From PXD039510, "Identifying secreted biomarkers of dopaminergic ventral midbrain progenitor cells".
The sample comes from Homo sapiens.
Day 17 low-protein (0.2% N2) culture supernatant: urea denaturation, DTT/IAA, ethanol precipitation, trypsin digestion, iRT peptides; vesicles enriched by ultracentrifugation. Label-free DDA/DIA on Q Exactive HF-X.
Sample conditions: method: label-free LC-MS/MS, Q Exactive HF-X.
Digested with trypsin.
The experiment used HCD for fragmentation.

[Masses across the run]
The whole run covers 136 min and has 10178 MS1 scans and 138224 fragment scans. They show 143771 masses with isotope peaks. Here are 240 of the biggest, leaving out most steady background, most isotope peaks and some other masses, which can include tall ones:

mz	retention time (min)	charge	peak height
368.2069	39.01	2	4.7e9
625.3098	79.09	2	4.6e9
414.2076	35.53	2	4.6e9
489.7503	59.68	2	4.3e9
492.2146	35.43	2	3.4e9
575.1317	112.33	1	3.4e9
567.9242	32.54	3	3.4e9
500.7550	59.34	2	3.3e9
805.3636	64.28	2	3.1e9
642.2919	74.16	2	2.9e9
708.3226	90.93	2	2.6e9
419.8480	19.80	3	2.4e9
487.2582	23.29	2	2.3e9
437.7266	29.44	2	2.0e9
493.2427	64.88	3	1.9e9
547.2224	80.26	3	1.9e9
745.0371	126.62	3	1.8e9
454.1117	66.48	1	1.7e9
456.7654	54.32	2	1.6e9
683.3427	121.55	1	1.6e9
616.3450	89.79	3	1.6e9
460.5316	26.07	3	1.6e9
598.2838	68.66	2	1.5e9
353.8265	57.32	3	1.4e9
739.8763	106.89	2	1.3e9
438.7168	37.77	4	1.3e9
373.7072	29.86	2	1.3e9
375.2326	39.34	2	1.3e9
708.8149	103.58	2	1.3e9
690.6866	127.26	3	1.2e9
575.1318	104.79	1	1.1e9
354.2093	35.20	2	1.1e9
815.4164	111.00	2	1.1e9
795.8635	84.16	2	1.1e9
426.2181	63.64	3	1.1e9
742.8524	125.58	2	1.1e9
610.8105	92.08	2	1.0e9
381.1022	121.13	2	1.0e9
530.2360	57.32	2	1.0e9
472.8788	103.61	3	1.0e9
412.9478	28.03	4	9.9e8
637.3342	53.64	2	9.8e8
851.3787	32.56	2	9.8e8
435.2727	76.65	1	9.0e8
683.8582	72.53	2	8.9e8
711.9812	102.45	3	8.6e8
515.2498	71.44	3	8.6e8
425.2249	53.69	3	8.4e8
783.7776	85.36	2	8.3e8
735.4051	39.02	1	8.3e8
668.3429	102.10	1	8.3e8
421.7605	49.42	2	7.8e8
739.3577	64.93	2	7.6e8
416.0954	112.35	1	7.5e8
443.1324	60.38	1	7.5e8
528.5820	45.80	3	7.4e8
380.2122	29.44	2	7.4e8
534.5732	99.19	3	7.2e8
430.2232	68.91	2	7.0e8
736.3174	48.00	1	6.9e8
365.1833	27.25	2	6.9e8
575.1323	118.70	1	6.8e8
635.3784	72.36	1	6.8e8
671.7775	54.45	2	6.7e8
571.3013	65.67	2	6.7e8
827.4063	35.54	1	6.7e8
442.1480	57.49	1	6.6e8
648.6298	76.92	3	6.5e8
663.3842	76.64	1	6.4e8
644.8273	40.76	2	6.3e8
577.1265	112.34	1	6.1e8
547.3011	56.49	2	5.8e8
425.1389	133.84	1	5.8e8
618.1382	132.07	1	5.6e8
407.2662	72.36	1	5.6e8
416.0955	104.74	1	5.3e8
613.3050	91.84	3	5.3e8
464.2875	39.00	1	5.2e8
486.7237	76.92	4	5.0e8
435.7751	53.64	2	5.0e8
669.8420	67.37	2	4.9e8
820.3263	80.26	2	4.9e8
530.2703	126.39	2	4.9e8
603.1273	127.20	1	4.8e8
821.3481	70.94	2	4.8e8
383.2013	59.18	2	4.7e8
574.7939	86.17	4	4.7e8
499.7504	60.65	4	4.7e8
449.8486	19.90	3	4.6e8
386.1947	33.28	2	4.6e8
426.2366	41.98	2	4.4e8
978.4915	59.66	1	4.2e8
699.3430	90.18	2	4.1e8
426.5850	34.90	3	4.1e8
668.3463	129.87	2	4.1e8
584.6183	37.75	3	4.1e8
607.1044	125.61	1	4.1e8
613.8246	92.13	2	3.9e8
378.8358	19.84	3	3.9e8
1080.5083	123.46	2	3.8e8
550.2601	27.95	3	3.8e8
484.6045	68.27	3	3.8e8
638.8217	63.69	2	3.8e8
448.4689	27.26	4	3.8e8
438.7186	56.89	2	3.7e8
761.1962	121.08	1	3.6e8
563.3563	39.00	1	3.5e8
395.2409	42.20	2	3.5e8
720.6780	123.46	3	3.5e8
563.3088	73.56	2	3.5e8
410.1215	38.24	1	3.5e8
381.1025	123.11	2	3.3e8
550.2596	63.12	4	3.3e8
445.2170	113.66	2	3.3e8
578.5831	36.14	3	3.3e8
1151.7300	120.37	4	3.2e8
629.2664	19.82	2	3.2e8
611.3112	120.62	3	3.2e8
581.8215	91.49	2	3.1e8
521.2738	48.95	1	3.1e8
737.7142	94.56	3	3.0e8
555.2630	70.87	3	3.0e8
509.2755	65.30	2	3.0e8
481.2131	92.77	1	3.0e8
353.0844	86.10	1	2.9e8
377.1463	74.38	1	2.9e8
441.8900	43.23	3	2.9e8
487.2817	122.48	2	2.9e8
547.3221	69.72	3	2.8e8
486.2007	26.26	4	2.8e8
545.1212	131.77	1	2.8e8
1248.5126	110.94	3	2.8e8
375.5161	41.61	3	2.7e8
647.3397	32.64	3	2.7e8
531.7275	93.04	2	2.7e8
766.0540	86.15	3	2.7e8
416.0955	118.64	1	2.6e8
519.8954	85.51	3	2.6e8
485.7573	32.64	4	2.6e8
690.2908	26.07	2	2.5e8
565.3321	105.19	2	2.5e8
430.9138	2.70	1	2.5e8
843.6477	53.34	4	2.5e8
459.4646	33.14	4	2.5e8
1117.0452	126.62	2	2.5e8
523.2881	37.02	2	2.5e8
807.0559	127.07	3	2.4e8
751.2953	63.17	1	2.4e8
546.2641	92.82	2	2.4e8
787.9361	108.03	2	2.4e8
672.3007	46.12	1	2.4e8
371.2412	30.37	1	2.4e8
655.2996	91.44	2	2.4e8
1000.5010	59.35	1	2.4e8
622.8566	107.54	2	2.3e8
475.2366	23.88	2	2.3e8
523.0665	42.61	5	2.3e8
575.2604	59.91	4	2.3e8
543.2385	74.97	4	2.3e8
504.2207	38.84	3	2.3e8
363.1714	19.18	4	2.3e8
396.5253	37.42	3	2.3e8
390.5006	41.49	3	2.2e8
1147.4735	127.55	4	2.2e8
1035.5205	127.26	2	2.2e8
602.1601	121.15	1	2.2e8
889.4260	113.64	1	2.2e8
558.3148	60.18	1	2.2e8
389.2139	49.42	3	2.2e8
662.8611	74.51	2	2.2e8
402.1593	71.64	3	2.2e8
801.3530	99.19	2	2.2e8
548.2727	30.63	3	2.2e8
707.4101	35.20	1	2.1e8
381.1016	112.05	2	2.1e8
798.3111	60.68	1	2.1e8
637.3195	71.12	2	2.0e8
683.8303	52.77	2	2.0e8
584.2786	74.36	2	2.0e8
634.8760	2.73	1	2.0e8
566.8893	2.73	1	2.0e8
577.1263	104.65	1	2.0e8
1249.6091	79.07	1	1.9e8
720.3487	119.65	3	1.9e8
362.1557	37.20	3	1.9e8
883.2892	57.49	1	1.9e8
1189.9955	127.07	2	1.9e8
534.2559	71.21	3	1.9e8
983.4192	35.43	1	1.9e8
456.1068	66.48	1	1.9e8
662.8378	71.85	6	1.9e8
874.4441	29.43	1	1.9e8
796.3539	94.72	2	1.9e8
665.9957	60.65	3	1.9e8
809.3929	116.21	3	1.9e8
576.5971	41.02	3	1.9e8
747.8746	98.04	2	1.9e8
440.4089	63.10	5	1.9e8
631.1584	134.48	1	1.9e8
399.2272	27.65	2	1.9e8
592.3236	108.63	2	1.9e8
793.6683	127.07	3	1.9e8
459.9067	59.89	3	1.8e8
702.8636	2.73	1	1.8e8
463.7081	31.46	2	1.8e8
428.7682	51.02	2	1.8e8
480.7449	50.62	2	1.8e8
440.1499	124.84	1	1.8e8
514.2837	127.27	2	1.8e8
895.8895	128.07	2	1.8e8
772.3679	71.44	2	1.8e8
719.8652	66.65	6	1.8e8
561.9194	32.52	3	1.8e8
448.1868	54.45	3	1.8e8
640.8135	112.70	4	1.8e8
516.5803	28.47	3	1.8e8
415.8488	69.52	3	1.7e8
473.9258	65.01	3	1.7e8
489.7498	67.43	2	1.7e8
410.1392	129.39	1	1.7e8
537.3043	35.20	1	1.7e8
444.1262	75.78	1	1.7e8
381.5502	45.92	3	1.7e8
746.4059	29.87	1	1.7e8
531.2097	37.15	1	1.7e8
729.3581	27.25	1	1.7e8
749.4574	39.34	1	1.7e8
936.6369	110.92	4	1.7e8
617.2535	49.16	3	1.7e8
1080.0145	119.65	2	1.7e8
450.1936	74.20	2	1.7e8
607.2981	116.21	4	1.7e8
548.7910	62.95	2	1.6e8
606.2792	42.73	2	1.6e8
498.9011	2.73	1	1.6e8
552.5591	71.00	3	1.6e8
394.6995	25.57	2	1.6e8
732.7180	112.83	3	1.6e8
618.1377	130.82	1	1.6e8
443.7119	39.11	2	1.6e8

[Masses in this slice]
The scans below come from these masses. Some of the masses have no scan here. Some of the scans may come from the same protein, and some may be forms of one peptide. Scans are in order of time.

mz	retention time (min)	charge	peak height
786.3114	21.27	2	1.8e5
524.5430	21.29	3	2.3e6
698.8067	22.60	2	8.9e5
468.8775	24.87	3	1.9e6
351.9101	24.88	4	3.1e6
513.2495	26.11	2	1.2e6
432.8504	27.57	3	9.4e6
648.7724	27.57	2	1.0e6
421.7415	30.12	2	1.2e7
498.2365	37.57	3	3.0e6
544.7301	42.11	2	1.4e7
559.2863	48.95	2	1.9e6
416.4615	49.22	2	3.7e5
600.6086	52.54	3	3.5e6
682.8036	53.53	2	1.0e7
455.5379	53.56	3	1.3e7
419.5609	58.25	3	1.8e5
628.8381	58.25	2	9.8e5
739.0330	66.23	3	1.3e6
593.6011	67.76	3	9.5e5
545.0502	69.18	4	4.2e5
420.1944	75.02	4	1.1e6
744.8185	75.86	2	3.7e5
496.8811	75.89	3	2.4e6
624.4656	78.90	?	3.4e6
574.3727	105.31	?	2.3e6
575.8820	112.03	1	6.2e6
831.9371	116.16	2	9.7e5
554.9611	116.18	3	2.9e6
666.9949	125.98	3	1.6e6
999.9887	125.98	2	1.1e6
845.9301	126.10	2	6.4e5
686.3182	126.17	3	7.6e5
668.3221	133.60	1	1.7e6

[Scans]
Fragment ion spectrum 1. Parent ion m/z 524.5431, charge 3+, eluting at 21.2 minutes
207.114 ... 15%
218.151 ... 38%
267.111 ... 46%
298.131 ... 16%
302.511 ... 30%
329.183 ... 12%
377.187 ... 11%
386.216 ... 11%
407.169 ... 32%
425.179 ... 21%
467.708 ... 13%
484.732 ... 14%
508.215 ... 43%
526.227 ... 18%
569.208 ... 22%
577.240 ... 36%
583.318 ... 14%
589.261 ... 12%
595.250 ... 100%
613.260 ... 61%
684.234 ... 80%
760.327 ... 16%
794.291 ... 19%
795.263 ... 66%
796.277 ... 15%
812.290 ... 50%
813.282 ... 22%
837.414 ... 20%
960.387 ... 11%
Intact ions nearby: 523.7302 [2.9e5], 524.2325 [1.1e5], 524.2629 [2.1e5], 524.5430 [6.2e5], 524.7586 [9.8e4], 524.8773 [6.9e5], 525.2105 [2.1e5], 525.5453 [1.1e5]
Interpreted peaks: [(218.15, "y2"), (569.21, "y4"), (684.23, "y5"), (812.29, "y6"), (267.11, "b2"), (425.18, "b4"), (526.23, "b5"), (613.26, "b6"), (760.33, "b7"), (329.18, "y3-18"), (795.26, "y6-17"), (407.17, "b4-18"), (508.22, "b5-18"), (595.25, "b6-18"), (298.13, "b6-18^2")]
Assignment: HEGTTSFQDC(+119.00)EAK
ID confidence: fairly confident

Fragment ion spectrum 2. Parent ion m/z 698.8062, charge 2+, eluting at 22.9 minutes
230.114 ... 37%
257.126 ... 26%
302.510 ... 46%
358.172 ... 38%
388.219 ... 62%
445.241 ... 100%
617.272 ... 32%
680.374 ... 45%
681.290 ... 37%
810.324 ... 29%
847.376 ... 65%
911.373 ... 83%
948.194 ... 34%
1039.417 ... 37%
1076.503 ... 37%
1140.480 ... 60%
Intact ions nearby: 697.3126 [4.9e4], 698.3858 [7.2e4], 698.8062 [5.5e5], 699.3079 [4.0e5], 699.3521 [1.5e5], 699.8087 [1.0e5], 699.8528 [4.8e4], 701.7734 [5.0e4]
Interpreted peaks: [(681.29, "y5"), (810.32, "y6"), (911.37, "y7"), (1039.42, "y8"), (1140.48, "y9"), (257.13, "b3"), (358.17, "b4"), (847.38, "y7-64"), (230.11, "int. QT")]
Assignment: GAQTQTEEEM(+15.99)TR
ID confidence: fairly confident

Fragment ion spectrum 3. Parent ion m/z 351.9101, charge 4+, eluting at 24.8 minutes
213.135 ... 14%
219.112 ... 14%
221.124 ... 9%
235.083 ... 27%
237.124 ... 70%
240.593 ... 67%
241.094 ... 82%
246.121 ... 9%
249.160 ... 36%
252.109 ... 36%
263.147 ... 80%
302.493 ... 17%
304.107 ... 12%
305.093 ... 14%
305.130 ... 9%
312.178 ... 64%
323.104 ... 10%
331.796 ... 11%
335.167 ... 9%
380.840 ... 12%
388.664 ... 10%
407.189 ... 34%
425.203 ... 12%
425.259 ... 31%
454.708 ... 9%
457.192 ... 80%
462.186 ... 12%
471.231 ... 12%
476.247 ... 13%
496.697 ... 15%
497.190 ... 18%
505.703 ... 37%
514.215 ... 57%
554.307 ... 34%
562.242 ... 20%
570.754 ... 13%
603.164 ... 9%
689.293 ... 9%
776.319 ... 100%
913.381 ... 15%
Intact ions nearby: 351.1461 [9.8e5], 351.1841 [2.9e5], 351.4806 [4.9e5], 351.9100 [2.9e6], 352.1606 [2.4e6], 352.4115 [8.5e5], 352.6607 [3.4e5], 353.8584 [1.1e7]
Interpreted peaks: [(312.18, "y2"), (425.26, "y3"), (213.14, "y3^2"), (554.31, "y4"), (776.32, "y5"), (388.66, "y5^2"), (913.38, "y6"), (457.19, "y6^2"), (305.13, "y6^3"), (514.22, "y7^2"), (570.75, "y8^2"), (380.84, "y8^3"), (505.70, "y7-17^2"), (562.24, "y8-17^2"), (237.12, "a2"), (252.11, "int. NH"), (603.16, "int. NHC(+119.00)E")]
Assignment: TYLNHC(+119.00)ELHR
ID confidence: fairly confident

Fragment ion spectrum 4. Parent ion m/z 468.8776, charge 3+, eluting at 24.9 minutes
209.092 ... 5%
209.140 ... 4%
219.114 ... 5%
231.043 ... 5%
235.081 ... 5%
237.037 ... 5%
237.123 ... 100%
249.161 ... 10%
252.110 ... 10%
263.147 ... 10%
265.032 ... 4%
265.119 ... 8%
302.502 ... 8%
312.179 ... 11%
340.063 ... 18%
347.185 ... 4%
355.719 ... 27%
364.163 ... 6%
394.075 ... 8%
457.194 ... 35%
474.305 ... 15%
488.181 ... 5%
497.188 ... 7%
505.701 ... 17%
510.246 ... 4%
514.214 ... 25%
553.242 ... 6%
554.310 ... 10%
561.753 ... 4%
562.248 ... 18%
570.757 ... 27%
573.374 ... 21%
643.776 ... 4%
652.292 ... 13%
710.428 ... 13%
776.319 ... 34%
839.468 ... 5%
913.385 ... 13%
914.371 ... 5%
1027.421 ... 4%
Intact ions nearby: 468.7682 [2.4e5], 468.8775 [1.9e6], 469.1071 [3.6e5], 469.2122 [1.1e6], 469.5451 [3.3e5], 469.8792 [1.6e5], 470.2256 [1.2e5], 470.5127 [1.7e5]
The same neutral mass as scan 3, at another charge and at about the same time. The peaks in common include that scan's y2, y4, y5, y6, y6^2, y7^2 and y8^2.
Interpreted peaks: [(312.18, "y2"), (554.31, "y4"), (776.32, "y5"), (913.39, "y6"), (457.19, "y6^2"), (1027.42, "y7"), (514.21, "y7^2"), (570.76, "y8^2"), (652.29, "y9^2"), (265.12, "b2"), (505.70, "y7-17^2"), (561.75, "y8-18^2"), (562.25, "y8-17^2"), (643.78, "y9-17^2"), (237.12, "a2"), (252.11, "int. NH")]
Assignment: TYLNHC(+119.00)ELHR
ID confidence: fairly confident

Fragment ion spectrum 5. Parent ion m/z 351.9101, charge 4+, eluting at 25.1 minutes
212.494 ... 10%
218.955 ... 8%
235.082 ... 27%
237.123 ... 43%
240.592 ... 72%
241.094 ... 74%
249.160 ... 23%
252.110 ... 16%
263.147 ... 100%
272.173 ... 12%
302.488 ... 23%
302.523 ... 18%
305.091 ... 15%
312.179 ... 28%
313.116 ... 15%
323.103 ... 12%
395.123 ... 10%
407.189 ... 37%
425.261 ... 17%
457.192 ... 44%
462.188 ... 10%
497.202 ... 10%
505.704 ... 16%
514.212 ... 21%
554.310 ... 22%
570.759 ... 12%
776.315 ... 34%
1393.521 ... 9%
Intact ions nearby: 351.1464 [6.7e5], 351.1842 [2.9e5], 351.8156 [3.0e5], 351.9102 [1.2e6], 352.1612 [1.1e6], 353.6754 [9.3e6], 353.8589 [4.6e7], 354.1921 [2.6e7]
Same precursor as scan 3 and at about the same time. The peaks in common include scan 3's y2, y3, y4, y5, y6^2, y7^2 and y8^2.
Interpreted peaks: [(312.18, "y2"), (425.26, "y3"), (554.31, "y4"), (776.32, "y5"), (457.19, "y6^2"), (514.21, "y7^2"), (570.76, "y8^2"), (505.70, "y7-17^2"), (237.12, "a2")]
Assignment: TYLNHC(+119.00)ELHR
ID confidence: fairly confident

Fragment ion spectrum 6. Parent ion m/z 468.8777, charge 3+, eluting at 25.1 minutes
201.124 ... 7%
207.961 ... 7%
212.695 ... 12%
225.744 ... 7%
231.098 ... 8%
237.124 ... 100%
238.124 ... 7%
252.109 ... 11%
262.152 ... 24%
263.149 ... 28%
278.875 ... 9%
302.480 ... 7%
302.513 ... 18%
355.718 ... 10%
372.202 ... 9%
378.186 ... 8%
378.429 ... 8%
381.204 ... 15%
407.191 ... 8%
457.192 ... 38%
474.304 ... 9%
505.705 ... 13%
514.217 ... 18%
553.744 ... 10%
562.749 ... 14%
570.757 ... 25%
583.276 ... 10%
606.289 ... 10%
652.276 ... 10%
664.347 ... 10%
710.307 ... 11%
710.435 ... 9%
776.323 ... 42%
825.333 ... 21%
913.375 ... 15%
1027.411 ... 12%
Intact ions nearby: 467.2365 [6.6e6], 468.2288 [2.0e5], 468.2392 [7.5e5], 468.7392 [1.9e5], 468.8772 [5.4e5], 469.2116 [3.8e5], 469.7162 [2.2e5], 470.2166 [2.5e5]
Same neutral mass as scan 3, in a different charge state and at about the same time. Recurring here: that scan's y5, y6, y6^2, y7^2 and y8^2.
Interpreted peaks: [(776.32, "y5"), (913.38, "y6"), (457.19, "y6^2"), (1027.41, "y7"), (514.22, "y7^2"), (570.76, "y8^2"), (652.28, "y9^2"), (505.71, "y7-17^2"), (237.12, "a2"), (252.11, "int. NH")]
Assignment: TYLNHC(+119.00)ELHR
ID confidence: fairly confident

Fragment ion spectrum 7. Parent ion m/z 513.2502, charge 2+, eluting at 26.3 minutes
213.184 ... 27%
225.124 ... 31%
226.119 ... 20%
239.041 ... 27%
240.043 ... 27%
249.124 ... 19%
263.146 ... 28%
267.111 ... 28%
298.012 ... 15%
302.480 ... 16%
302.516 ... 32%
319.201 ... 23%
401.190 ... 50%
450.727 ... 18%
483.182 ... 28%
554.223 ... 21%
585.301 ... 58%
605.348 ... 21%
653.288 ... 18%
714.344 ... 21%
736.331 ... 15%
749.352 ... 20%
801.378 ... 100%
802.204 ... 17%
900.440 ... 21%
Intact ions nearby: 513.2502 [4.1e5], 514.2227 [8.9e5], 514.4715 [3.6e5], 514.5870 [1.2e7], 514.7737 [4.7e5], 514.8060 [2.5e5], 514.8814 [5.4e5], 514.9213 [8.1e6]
Interpreted peaks: [(585.30, "y5"), (714.34, "y6"), (801.38, "y7"), (401.19, "y7^2"), (225.12, "b2")]
Assignment: (-17.03)-QLSEEPSPR
ID confidence: fairly confident

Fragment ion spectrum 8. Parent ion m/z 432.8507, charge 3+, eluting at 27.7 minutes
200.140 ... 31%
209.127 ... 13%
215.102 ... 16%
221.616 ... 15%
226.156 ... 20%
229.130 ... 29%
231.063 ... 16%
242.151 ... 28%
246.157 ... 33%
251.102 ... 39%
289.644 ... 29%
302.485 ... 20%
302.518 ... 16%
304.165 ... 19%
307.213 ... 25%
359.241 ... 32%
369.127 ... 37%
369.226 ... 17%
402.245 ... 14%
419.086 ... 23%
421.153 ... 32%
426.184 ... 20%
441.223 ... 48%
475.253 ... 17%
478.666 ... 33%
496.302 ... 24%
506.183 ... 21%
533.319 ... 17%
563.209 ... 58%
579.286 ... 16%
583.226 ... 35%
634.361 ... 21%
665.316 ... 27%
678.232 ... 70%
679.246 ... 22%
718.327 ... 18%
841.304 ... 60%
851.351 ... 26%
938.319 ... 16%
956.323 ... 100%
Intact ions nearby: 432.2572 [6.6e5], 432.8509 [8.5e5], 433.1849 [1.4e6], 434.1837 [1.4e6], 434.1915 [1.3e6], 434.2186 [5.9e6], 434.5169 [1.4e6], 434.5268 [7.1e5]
Interpreted peaks: [(369.13, "y2"), (506.18, "y3"), (563.21, "y4"), (678.23, "y5"), (841.30, "y6"), (421.15, "y6^2"), (956.32, "y7"), (478.67, "y7^2"), (242.15, "b2"), (938.32, "y7-18"), (583.23, "y9-18^2"), (215.10, "int. VD")]
Assignment: IQVDYDGHC(+119.00)K
ID confidence: fairly confident

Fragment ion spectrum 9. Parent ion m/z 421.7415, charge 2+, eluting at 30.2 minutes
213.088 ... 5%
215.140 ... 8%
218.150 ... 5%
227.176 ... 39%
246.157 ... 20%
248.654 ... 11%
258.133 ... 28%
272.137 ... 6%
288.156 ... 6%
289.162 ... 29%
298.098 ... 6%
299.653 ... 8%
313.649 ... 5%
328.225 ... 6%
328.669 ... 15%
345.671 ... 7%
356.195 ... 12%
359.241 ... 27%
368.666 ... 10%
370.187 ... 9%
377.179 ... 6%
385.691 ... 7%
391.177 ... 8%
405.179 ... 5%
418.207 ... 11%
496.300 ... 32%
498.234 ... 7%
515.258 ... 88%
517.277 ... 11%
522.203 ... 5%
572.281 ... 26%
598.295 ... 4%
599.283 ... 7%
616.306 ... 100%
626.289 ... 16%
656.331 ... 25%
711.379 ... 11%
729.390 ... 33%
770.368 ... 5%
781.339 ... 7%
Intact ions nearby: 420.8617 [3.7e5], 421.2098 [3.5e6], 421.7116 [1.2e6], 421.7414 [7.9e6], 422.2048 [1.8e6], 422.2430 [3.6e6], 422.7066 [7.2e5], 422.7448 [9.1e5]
Interpreted peaks: [(289.16, "y2"), (418.21, "y3"), (515.26, "y4"), (258.13, "y4^2"), (616.31, "y5"), (729.39, "y6"), (227.18, "b2"), (328.23, "b3"), (272.14, "y2-17"), (498.23, "y4-17"), (598.30, "y5-18"), (599.28, "y5-17"), (299.65, "y5-18^2"), (711.38, "y6-18"), (356.20, "y6-18^2"), (215.14, "int. LT")]
Assignment: ILTPENR
ID confidence: confident

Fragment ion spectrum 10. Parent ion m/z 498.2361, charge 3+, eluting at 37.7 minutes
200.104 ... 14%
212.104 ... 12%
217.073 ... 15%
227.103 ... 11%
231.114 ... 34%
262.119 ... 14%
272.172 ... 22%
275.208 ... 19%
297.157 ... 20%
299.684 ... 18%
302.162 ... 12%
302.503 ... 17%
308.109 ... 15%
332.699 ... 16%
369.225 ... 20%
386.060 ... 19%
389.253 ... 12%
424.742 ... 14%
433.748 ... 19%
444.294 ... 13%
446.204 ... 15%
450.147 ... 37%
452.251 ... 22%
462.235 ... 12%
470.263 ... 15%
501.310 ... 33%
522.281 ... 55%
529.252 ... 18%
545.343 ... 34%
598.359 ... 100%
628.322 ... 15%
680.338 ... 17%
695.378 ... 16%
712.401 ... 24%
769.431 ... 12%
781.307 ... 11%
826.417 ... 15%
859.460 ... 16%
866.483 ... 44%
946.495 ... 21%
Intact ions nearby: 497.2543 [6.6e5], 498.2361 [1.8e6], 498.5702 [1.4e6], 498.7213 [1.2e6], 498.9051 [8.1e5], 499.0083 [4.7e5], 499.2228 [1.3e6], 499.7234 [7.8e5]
Interpreted peaks: [(275.21, "y2"), (501.31, "y4"), (598.36, "y5"), (299.68, "y5^2"), (712.40, "y6"), (859.46, "y7"), (946.50, "y8"), (522.28, "y9^2"), (450.15, "b3"), (781.31, "b6"), (695.38, "y6-17"), (308.11, "a2"), (212.10, "int. NP"), (227.10, "int. PE"), (262.12, "int. FN"), (446.20, "int. NPSF"), (452.25, "int. PPEK")]
Assignment: C(+119.00)LNPSFNPPEKK
ID confidence: fairly confident

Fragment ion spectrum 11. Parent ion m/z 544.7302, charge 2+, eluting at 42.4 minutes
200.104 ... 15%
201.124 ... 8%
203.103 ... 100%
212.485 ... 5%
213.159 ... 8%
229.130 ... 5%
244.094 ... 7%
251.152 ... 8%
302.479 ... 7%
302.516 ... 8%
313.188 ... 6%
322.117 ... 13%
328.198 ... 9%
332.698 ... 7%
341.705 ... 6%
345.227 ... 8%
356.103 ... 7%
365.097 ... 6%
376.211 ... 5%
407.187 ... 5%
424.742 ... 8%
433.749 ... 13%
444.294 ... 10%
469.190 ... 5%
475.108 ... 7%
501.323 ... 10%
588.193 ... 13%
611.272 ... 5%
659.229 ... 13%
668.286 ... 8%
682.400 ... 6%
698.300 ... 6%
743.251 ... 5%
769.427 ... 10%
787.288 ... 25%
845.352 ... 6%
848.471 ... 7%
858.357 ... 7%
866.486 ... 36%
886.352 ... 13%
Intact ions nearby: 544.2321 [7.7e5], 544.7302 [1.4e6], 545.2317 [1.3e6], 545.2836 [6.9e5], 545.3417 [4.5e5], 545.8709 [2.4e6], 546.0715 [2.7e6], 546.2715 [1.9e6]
Interpreted peaks: [(611.27, "y4"), (698.30, "y5"), (845.35, "y6"), (244.09, "b2")]
Assignment: ENFSC(+119.00)LTR
ID confidence: tentative

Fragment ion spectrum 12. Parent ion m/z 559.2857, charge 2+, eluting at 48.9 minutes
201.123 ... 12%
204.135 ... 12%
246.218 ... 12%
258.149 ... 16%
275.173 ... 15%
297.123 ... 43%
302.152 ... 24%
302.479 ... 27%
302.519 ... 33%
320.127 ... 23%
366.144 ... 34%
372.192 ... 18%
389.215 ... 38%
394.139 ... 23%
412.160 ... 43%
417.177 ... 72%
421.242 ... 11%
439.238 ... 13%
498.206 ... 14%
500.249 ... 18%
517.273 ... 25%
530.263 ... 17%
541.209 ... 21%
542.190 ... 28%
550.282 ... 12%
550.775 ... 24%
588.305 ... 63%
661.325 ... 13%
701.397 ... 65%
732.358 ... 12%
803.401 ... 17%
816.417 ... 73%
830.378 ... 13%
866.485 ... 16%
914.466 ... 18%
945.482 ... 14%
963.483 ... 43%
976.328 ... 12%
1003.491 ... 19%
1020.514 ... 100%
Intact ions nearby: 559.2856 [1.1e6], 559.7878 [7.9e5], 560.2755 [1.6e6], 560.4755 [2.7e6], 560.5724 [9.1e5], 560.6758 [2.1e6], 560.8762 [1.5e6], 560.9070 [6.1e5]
Interpreted peaks: [(275.17, "y2"), (389.22, "y3"), (517.27, "y4"), (588.31, "y5"), (701.40, "y6"), (816.42, "y7"), (963.48, "y8"), (1020.51, "y9"), (302.15, "b3"), (417.18, "b4"), (530.26, "b5"), (258.15, "y2-17"), (372.19, "y3-17"), (500.25, "y4-17"), (945.48, "y8-18"), (1003.49, "y9-17"), (550.28, "precursor-18^2"), (550.78, "precursor-17^2"), (320.13, "int. GFD")]
Assignment: PGFDLAQNQK
ID confidence: confident

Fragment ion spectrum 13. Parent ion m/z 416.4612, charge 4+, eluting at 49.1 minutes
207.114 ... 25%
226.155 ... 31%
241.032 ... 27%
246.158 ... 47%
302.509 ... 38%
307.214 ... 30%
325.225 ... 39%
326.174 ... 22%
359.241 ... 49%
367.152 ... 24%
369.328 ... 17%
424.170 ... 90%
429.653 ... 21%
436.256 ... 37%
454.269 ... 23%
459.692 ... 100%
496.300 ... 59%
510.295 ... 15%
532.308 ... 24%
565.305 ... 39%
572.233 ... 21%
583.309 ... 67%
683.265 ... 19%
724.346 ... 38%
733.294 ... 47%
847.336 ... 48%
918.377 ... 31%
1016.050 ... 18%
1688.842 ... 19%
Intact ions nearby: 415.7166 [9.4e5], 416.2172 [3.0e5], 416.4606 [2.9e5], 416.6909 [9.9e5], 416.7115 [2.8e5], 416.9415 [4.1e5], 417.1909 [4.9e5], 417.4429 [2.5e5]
Interpreted peaks: nothing assigned
Assignment: not identified

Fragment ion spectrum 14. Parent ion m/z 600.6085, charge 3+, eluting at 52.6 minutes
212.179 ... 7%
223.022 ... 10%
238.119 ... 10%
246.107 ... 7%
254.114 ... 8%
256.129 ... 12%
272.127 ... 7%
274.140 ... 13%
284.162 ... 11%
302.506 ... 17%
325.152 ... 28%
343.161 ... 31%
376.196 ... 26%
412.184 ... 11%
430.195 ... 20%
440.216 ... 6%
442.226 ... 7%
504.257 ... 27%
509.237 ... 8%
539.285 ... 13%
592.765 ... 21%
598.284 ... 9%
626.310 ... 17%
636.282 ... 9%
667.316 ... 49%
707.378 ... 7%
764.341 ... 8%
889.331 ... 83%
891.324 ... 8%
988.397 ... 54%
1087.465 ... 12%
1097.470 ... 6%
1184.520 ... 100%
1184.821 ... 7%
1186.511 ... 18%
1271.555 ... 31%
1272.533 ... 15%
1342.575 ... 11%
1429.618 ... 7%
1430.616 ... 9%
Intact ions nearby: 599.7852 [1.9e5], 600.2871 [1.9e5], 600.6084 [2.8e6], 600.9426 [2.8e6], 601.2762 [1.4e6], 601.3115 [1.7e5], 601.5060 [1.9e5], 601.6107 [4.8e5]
Interpreted peaks: [(376.20, "y3"), (504.26, "y4"), (667.32, "y5"), (889.33, "y6"), (988.40, "y7"), (1087.47, "y8"), (1184.52, "y9"), (592.77, "y9^2"), (1271.56, "y10"), (636.28, "y10^2"), (1342.58, "y11"), (1429.62, "y12"), (274.14, "b3"), (325.15, "y5-18^2"), (256.13, "b3-18"), (440.22, "b5-18"), (598.28, "b7-18"), (246.11, "int. SAS"), (254.11, "int. SPS-18"), (272.13, "int. SPS"), (284.16, "int. VSP"), (343.16, "int. SPSA"), (539.29, "int. PSASPV"), (1430.62, "y12+i")]
Assignment: SVSPSASPVVC(+119.00)YQSNR
ID confidence: fairly confident

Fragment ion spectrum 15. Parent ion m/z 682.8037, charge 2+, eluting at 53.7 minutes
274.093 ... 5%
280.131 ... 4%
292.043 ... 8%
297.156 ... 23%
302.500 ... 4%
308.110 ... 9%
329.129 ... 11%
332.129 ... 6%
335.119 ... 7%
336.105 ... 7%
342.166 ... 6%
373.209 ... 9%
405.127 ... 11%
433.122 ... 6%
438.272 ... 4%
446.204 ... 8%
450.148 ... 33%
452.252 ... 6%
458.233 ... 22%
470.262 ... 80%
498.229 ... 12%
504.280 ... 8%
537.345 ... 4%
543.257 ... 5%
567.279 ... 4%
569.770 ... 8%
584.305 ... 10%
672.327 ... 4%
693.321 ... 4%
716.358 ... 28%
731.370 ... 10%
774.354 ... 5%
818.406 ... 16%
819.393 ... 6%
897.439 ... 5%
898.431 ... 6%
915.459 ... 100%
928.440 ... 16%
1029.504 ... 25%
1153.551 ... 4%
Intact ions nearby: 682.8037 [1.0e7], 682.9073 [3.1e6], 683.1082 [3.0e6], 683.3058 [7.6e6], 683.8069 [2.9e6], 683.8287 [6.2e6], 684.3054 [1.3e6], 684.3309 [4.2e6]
Compared with scan 10, the neutral mass is about 128.09 Da lighter. Recurring here: scan 10's b3. Moved by the same mass: that scan's y4 to 373.21 (y3 here), y5 to 470.26 (y4 here), y6 to 584.31 (y5 here), y7 to 731.37 (y6 here), y8 to 818.41 (y7 here).
Interpreted peaks: [(373.21, "y3"), (470.26, "y4"), (584.31, "y5"), (731.37, "y6"), (818.41, "y7"), (915.46, "y8"), (458.23, "y8^2"), (1029.50, "y9"), (336.11, "b2"), (450.15, "b3"), (452.25, "y4-18"), (567.28, "y5-17"), (898.43, "y8-17"), (433.12, "b3-17"), (308.11, "a2"), (446.20, "int. NPSF"), (543.26, "int. PSFNP")]
Assignment: C(+119.00)LNPSFNPPEK
ID confidence: fairly confident

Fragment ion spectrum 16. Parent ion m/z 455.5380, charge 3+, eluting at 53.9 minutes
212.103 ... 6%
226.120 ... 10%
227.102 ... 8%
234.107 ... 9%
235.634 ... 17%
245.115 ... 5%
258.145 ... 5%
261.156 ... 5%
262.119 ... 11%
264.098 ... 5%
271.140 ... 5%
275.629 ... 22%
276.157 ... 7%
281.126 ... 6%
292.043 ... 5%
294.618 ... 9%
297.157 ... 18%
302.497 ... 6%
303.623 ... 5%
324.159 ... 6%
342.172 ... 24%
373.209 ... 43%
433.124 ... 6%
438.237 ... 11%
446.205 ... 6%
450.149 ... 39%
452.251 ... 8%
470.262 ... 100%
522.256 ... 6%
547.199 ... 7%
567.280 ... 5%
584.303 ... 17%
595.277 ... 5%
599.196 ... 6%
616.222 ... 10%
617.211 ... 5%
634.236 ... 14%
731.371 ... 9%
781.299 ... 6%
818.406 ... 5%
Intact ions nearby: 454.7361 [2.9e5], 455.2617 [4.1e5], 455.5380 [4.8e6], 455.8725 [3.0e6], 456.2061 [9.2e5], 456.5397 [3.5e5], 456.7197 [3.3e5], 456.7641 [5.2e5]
The same neutral mass as scan 15, at another charge and at about the same time. Recurring here: scan 15's b3, y3, y4, y5, y6 and y7.
Interpreted peaks: [(276.16, "y2"), (373.21, "y3"), (470.26, "y4"), (235.63, "y4^2"), (584.30, "y5"), (731.37, "y6"), (818.41, "y7"), (450.15, "b3"), (547.20, "b4"), (634.24, "b5"), (781.30, "b6"), (258.15, "y2-18"), (452.25, "y4-18"), (567.28, "y5-17"), (433.12, "b3-17"), (616.22, "b5-18"), (617.21, "b5-17"), (212.10, "int. NP"), (227.10, "int. PE"), (262.12, "int. FN"), (324.16, "int. PPE"), (446.21, "int. NPSF")]
Assignment: C(+119.00)LNPSFNPPEK
ID confidence: fairly confident

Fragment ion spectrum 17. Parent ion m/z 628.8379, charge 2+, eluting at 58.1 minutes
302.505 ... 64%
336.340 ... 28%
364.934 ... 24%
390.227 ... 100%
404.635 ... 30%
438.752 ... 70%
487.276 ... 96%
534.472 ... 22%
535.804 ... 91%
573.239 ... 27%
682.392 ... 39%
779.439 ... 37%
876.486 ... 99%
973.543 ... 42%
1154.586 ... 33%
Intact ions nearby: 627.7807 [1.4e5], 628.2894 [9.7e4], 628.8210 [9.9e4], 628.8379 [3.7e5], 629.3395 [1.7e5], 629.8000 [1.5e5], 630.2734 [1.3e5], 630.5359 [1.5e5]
Interpreted peaks: [(682.39, "y6"), (779.44, "y7"), (390.23, "y7^2"), (876.49, "y8"), (438.75, "y8^2"), (973.54, "y9"), (487.28, "y9^2"), (535.80, "y10^2")]
Assignment: ADPPPPPLPAER
ID confidence: fairly confident

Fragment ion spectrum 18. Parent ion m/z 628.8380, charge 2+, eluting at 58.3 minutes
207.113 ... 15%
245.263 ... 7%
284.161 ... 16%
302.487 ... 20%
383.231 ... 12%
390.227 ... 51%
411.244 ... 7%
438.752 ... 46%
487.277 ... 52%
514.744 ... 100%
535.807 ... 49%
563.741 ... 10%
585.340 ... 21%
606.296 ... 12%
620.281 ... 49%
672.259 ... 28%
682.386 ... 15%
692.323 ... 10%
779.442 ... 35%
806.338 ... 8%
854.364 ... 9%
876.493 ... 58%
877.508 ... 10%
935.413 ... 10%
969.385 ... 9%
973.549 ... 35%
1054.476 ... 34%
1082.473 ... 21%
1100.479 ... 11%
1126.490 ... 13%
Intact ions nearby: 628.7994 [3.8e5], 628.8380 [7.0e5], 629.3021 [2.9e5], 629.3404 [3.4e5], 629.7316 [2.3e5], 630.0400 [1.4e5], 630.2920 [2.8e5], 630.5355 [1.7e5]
Same precursor as scan 17 and at about the same time. Recurring here: scan 17's y6, y7, y7^2, y8, y8^2, y9, y9^2 and y10^2.
Interpreted peaks: [(585.34, "y5"), (682.39, "y6"), (779.44, "y7"), (390.23, "y7^2"), (876.49, "y8"), (438.75, "y8^2"), (973.55, "y9"), (487.28, "y9^2"), (535.81, "y10^2")]
Assignment: ADPPPPPLPAER
ID confidence: confident

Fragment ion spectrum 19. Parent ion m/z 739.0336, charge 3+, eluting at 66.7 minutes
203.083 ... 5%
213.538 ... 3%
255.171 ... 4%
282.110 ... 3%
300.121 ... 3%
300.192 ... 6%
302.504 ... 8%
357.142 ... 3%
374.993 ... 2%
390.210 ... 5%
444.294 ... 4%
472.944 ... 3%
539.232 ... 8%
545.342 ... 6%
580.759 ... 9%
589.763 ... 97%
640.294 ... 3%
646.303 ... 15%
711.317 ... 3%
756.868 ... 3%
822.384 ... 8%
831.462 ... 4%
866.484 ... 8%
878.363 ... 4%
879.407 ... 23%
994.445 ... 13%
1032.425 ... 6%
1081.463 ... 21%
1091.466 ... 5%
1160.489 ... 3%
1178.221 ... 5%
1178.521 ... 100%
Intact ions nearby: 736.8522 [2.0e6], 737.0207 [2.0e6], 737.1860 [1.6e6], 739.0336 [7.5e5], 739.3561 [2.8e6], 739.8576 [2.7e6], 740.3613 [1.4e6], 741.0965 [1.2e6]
Interpreted peaks: nothing assigned
Assignment: unassigned

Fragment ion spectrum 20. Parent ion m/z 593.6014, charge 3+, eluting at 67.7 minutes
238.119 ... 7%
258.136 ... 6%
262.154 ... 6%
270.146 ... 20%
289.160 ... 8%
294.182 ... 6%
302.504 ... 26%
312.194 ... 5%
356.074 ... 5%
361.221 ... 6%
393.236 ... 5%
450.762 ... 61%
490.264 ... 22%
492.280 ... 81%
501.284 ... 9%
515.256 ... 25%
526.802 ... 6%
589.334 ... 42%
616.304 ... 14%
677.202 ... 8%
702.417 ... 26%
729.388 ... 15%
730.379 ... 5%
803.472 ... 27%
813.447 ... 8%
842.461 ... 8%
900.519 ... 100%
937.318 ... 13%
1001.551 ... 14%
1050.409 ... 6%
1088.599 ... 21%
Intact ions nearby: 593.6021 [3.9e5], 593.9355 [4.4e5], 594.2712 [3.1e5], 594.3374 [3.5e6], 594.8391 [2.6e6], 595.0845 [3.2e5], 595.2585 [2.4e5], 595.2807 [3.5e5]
Interpreted peaks: [(289.16, "y2"), (515.26, "y4"), (258.14, "y4^2"), (616.30, "y5"), (729.39, "y6"), (677.20, "b5"), (937.32, "b7"), (1050.41, "b8")]
Assignment: NPC(+119.00)QDPYILTPENR
ID confidence: doubtful

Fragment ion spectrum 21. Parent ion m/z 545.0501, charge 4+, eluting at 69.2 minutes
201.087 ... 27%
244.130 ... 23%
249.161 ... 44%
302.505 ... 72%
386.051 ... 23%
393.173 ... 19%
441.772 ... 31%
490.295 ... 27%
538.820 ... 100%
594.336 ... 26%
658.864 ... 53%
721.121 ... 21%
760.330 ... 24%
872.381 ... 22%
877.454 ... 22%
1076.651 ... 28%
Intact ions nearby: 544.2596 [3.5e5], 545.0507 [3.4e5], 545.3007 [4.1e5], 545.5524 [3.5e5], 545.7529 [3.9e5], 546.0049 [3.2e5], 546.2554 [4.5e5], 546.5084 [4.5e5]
Interpreted peaks: [(249.16, "y6^3"), (441.77, "y7^2"), (490.30, "y8^2"), (1076.65, "y9"), (538.82, "y9^2"), (201.09, "b2"), (594.34, "y10-18^2"), (658.86, "y11-17^2"), (244.13, "a3")]
Assignment: AEASATLTVQEPPHFVVKPR
ID confidence: fairly confident

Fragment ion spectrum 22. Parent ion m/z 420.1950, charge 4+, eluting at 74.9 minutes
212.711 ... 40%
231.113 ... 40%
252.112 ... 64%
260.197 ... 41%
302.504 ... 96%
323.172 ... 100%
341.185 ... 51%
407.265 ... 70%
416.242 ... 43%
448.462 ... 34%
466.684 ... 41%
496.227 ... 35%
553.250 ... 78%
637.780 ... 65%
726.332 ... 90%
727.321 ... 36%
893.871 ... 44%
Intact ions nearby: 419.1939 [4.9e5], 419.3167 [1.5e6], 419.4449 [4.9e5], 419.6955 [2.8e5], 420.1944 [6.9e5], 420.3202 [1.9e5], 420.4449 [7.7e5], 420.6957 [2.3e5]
Interpreted peaks: [(260.20, "y2"), (407.27, "y3"), (726.33, "y5"), (496.23, "y7^2"), (553.25, "y8^2"), (637.78, "y9-17^2")]
Assignment: EGSIWNHQPC(+119.00)FLK
ID confidence: tentative

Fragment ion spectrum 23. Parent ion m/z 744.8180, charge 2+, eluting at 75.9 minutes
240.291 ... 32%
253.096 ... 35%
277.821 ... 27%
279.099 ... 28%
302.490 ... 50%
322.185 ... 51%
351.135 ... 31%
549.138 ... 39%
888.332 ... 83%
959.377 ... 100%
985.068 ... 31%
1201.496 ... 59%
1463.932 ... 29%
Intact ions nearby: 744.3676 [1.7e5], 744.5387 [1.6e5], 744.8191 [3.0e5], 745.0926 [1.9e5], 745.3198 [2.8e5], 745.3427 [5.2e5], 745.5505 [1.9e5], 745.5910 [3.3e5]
Interpreted peaks: [(322.19, "y2"), (888.33, "y7"), (959.38, "y8"), (1201.50, "y10")]
Assignment: WTELAGC(+119.00)TADFR
ID confidence: doubtful

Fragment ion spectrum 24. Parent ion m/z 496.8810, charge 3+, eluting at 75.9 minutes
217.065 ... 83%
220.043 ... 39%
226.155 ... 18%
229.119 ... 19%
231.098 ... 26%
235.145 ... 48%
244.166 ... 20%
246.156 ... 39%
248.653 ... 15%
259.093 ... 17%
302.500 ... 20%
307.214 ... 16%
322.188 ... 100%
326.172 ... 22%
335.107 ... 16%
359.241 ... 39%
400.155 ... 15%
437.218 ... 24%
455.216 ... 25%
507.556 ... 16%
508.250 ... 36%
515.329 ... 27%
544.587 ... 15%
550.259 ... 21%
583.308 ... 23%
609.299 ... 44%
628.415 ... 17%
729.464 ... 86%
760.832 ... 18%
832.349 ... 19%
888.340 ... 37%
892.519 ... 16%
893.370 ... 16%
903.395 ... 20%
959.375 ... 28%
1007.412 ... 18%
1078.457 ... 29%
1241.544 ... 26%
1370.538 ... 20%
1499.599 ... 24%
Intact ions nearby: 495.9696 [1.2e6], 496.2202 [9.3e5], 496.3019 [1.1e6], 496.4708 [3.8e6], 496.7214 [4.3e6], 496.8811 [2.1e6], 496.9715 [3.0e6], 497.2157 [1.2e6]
Interpreted peaks: [(322.19, "y2"), (437.22, "y3"), (508.25, "y4"), (609.30, "y5"), (888.34, "y7"), (959.38, "y8")]
Assignment: WTELAGC(+119.00)TADFR
ID confidence: fairly confident

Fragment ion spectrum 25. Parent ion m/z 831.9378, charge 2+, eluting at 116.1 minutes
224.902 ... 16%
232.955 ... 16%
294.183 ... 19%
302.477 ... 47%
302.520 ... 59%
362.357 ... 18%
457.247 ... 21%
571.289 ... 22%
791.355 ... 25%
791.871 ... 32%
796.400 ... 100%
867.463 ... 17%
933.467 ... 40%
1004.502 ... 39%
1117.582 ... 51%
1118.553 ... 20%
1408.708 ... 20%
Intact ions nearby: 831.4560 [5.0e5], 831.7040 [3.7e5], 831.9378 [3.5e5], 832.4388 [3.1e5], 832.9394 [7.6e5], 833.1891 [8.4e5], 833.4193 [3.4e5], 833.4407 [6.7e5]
Interpreted peaks: [(294.18, "y2"), (457.25, "y3"), (571.29, "y4"), (796.40, "y6"), (933.47, "y7"), (1004.50, "y8"), (1117.58, "y9"), (867.46, "b8")]
Assignment: ALFDVLAHPQNYFK
ID confidence: confident

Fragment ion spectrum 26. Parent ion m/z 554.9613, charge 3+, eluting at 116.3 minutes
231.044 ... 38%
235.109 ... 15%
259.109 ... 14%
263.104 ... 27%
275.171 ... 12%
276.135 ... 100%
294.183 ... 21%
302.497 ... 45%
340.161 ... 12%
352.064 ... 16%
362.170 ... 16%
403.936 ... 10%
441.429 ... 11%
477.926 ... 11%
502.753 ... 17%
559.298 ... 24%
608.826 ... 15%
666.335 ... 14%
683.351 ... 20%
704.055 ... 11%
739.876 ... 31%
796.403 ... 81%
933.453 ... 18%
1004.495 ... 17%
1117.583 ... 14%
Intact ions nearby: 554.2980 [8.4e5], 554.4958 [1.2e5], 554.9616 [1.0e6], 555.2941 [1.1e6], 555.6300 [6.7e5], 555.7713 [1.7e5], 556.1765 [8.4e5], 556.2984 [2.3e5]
Same neutral mass as scan 25, at another charge and at about the same time. The peaks in common include scan 25's y2, y6, y7, y8 and y9.
Interpreted peaks: [(294.18, "y2"), (796.40, "y6"), (933.45, "y7"), (1004.50, "y8"), (502.75, "y8^2"), (1117.58, "y9"), (559.30, "y9^2"), (608.83, "y10^2"), (666.34, "y11^2"), (739.88, "y12^2"), (235.11, "int. FD-28"), (263.10, "int. FD"), (340.16, "int. PQN"), (362.17, "int. FDV")]
Assignment: ALFDVLAHPQNYFK
ID confidence: confident

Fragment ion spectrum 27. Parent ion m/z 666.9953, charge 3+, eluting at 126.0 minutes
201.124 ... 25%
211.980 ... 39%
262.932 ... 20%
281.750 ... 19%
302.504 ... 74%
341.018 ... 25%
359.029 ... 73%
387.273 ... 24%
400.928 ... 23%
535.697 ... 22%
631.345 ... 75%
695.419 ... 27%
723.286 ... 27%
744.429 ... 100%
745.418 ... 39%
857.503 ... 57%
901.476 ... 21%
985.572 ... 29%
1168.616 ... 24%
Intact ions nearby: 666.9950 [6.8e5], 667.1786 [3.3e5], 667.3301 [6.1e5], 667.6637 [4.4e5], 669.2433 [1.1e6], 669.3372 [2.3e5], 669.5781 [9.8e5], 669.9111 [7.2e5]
Interpreted peaks: [(387.27, "y3"), (631.35, "y5"), (744.43, "y6"), (985.57, "y8"), (201.12, "b2"), (723.29, "b6")]
Assignment: VTYDEDYQQLIEDIVR
ID confidence: fairly confident

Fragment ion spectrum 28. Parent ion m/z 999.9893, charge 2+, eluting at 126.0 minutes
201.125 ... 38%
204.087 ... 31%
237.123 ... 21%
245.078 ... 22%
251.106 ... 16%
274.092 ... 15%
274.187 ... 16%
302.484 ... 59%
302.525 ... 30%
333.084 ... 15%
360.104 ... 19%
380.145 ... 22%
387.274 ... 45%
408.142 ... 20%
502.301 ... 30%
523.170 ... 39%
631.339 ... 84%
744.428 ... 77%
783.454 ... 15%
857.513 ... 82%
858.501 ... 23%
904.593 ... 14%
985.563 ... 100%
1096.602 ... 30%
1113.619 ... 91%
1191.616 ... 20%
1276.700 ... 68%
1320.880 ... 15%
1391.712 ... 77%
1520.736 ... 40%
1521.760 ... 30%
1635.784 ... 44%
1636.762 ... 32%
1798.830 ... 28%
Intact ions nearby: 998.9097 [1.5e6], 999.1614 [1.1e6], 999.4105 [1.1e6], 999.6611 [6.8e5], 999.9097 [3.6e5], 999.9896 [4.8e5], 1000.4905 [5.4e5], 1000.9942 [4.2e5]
Same neutral mass as scan 27, at another charge and at about the same time. Recurring here: scan 27's b2, y3, y5, y6 and y8.
Interpreted peaks: [(274.19, "y2"), (387.27, "y3"), (502.30, "y4"), (631.34, "y5"), (744.43, "y6"), (857.51, "y7"), (985.56, "y8"), (1113.62, "y9"), (1276.70, "y10"), (1391.71, "y11"), (1520.74, "y12"), (1635.78, "y13"), (1798.83, "y14"), (201.13, "b2"), (1096.60, "y9-17"), (245.08, "int. DE"), (360.10, "int. DED"), (380.15, "int. TYD"), (408.14, "int. YDE"), (523.17, "int. YDED")]
Assignment: VTYDEDYQQLIEDIVR
ID confidence: confident

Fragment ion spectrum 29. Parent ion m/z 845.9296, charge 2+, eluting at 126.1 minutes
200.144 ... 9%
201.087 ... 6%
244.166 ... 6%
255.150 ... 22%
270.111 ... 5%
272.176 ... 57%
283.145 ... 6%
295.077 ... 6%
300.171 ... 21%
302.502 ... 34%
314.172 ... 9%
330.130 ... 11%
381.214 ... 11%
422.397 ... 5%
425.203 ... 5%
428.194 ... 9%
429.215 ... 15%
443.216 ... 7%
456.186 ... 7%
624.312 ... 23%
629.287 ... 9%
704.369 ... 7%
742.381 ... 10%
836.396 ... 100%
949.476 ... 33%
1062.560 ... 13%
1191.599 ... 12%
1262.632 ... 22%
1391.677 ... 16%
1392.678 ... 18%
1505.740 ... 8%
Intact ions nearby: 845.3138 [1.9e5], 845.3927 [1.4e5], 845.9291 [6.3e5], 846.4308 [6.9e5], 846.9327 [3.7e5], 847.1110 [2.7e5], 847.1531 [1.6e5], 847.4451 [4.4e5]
Interpreted peaks: [(381.21, "y3"), (624.31, "y5"), (836.40, "y7"), (949.48, "y8"), (1062.56, "y9"), (1191.60, "y10"), (1262.63, "y11"), (1391.68, "y12"), (300.17, "b2"), (429.22, "b3"), (629.29, "b5"), (742.38, "b6"), (272.18, "a2"), (201.09, "int. EA"), (314.17, "int. LEA"), (330.13, "int. EAE"), (443.22, "int. LEAE"), (456.19, "int. PDGW"), (1392.68, "y12+i")]
Assignment: WLEAEIIPDGWFSK
ID confidence: confident

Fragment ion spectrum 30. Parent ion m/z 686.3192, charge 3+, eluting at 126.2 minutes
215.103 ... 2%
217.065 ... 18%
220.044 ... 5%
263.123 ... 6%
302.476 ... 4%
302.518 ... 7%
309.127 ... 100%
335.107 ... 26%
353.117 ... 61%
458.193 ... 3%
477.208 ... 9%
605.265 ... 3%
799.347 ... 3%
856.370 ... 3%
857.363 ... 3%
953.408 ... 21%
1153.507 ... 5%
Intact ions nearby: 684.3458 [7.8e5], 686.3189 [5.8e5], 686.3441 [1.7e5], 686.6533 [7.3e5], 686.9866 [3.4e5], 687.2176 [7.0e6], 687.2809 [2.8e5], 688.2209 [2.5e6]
Interpreted peaks: [(799.35, "y6"), (856.37, "y7"), (953.41, "y8"), (477.21, "y8^2"), (1153.51, "y10"), (215.10, "b2"), (458.19, "b4"), (605.27, "b5")]
Assignment: DVQDFWISLPGTLC(+119.00)SEK
ID confidence: doubtful

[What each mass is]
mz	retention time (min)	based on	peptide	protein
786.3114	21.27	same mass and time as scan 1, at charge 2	HEGTTSFQDC(+119.00)EAK	SCUBE1
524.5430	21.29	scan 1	HEGTTSFQDC(+119.00)EAK	SCUBE1
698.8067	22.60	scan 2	GAQTQTEEEM(+15.99)TR	FSTL1
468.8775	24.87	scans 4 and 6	TYLNHC(+119.00)ELHR	FSTL1
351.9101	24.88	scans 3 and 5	TYLNHC(+119.00)ELHR	FSTL1
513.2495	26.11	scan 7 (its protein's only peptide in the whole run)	(-17.03)-QLSEEPSPR	SOWAHA (rests on one peptide)
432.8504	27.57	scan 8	IQVDYDGHC(+119.00)K	FSTL1
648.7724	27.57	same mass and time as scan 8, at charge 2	IQVDYDGHC(+119.00)K	FSTL1
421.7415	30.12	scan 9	ILTPENR	EFEMP1 (or a close relative)
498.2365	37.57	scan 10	C(+119.00)LNPSFNPPEKK	FSTL1
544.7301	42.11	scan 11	ENFSC(+119.00)LTR (only a guess)	MDH1, if the peptide is right
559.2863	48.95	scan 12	PGFDLAQNQK	SCUBE1
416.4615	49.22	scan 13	unassigned	-
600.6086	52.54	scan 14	SVSPSASPVVC(+119.00)YQSNR	FSTL1
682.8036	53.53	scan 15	C(+119.00)LNPSFNPPEK	FSTL1
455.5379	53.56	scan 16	C(+119.00)LNPSFNPPEK	FSTL1
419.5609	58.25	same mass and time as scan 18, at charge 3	ADPPPPPLPAER	LFNG
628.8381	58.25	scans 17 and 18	ADPPPPPLPAER	LFNG
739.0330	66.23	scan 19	unassigned	-
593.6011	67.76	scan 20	NPC(+119.00)QDPYILTPENR (only a guess)	EFEMP1, if the peptide is right
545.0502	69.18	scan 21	AEASATLTVQEPPHFVVKPR	ROBO1
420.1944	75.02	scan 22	EGSIWNHQPC(+119.00)FLK (only a guess)	LMAN2, if the peptide is right
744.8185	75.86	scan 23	WTELAGC(+119.00)TADFR (only a guess)	LMAN2, if the peptide is right
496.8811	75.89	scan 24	WTELAGC(+119.00)TADFR	LMAN2
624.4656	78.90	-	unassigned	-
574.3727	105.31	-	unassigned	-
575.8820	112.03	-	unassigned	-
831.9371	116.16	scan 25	ALFDVLAHPQNYFK	SCUBE1 (or a close relative)
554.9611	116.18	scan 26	ALFDVLAHPQNYFK	SCUBE1 (or a close relative)
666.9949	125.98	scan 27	VTYDEDYQQLIEDIVR	SCUBE1
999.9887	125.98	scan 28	VTYDEDYQQLIEDIVR	SCUBE1
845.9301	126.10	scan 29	WLEAEIIPDGWFSK	FSTL1
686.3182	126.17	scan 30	DVQDFWISLPGTLC(+119.00)SEK (only a guess)	GPC1, if the peptide is right
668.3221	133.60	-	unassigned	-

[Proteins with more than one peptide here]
- Scans 1, 12, 25, 26, 27 and 28: 4 peptides of Signal peptide, CUB and EGF-like domain-containing protein 1 (SCUBE1, Q8IWY4). These scans cover residues 191-200, 728-740, 908-923 and 945-958 of its 988 residues. 1 of the peptides could also come from a close relative.
- Scans 2, 3, 4, 5, 6, 8, 10, 14, 15, 16 and 29: 7 peptides of Follistatin-related protein 1 (FSTL1, Q12841). These scans cover residues 72-81, 90-99, 103-118, 128-141, 221-232 and 274-285 of its 308 residues.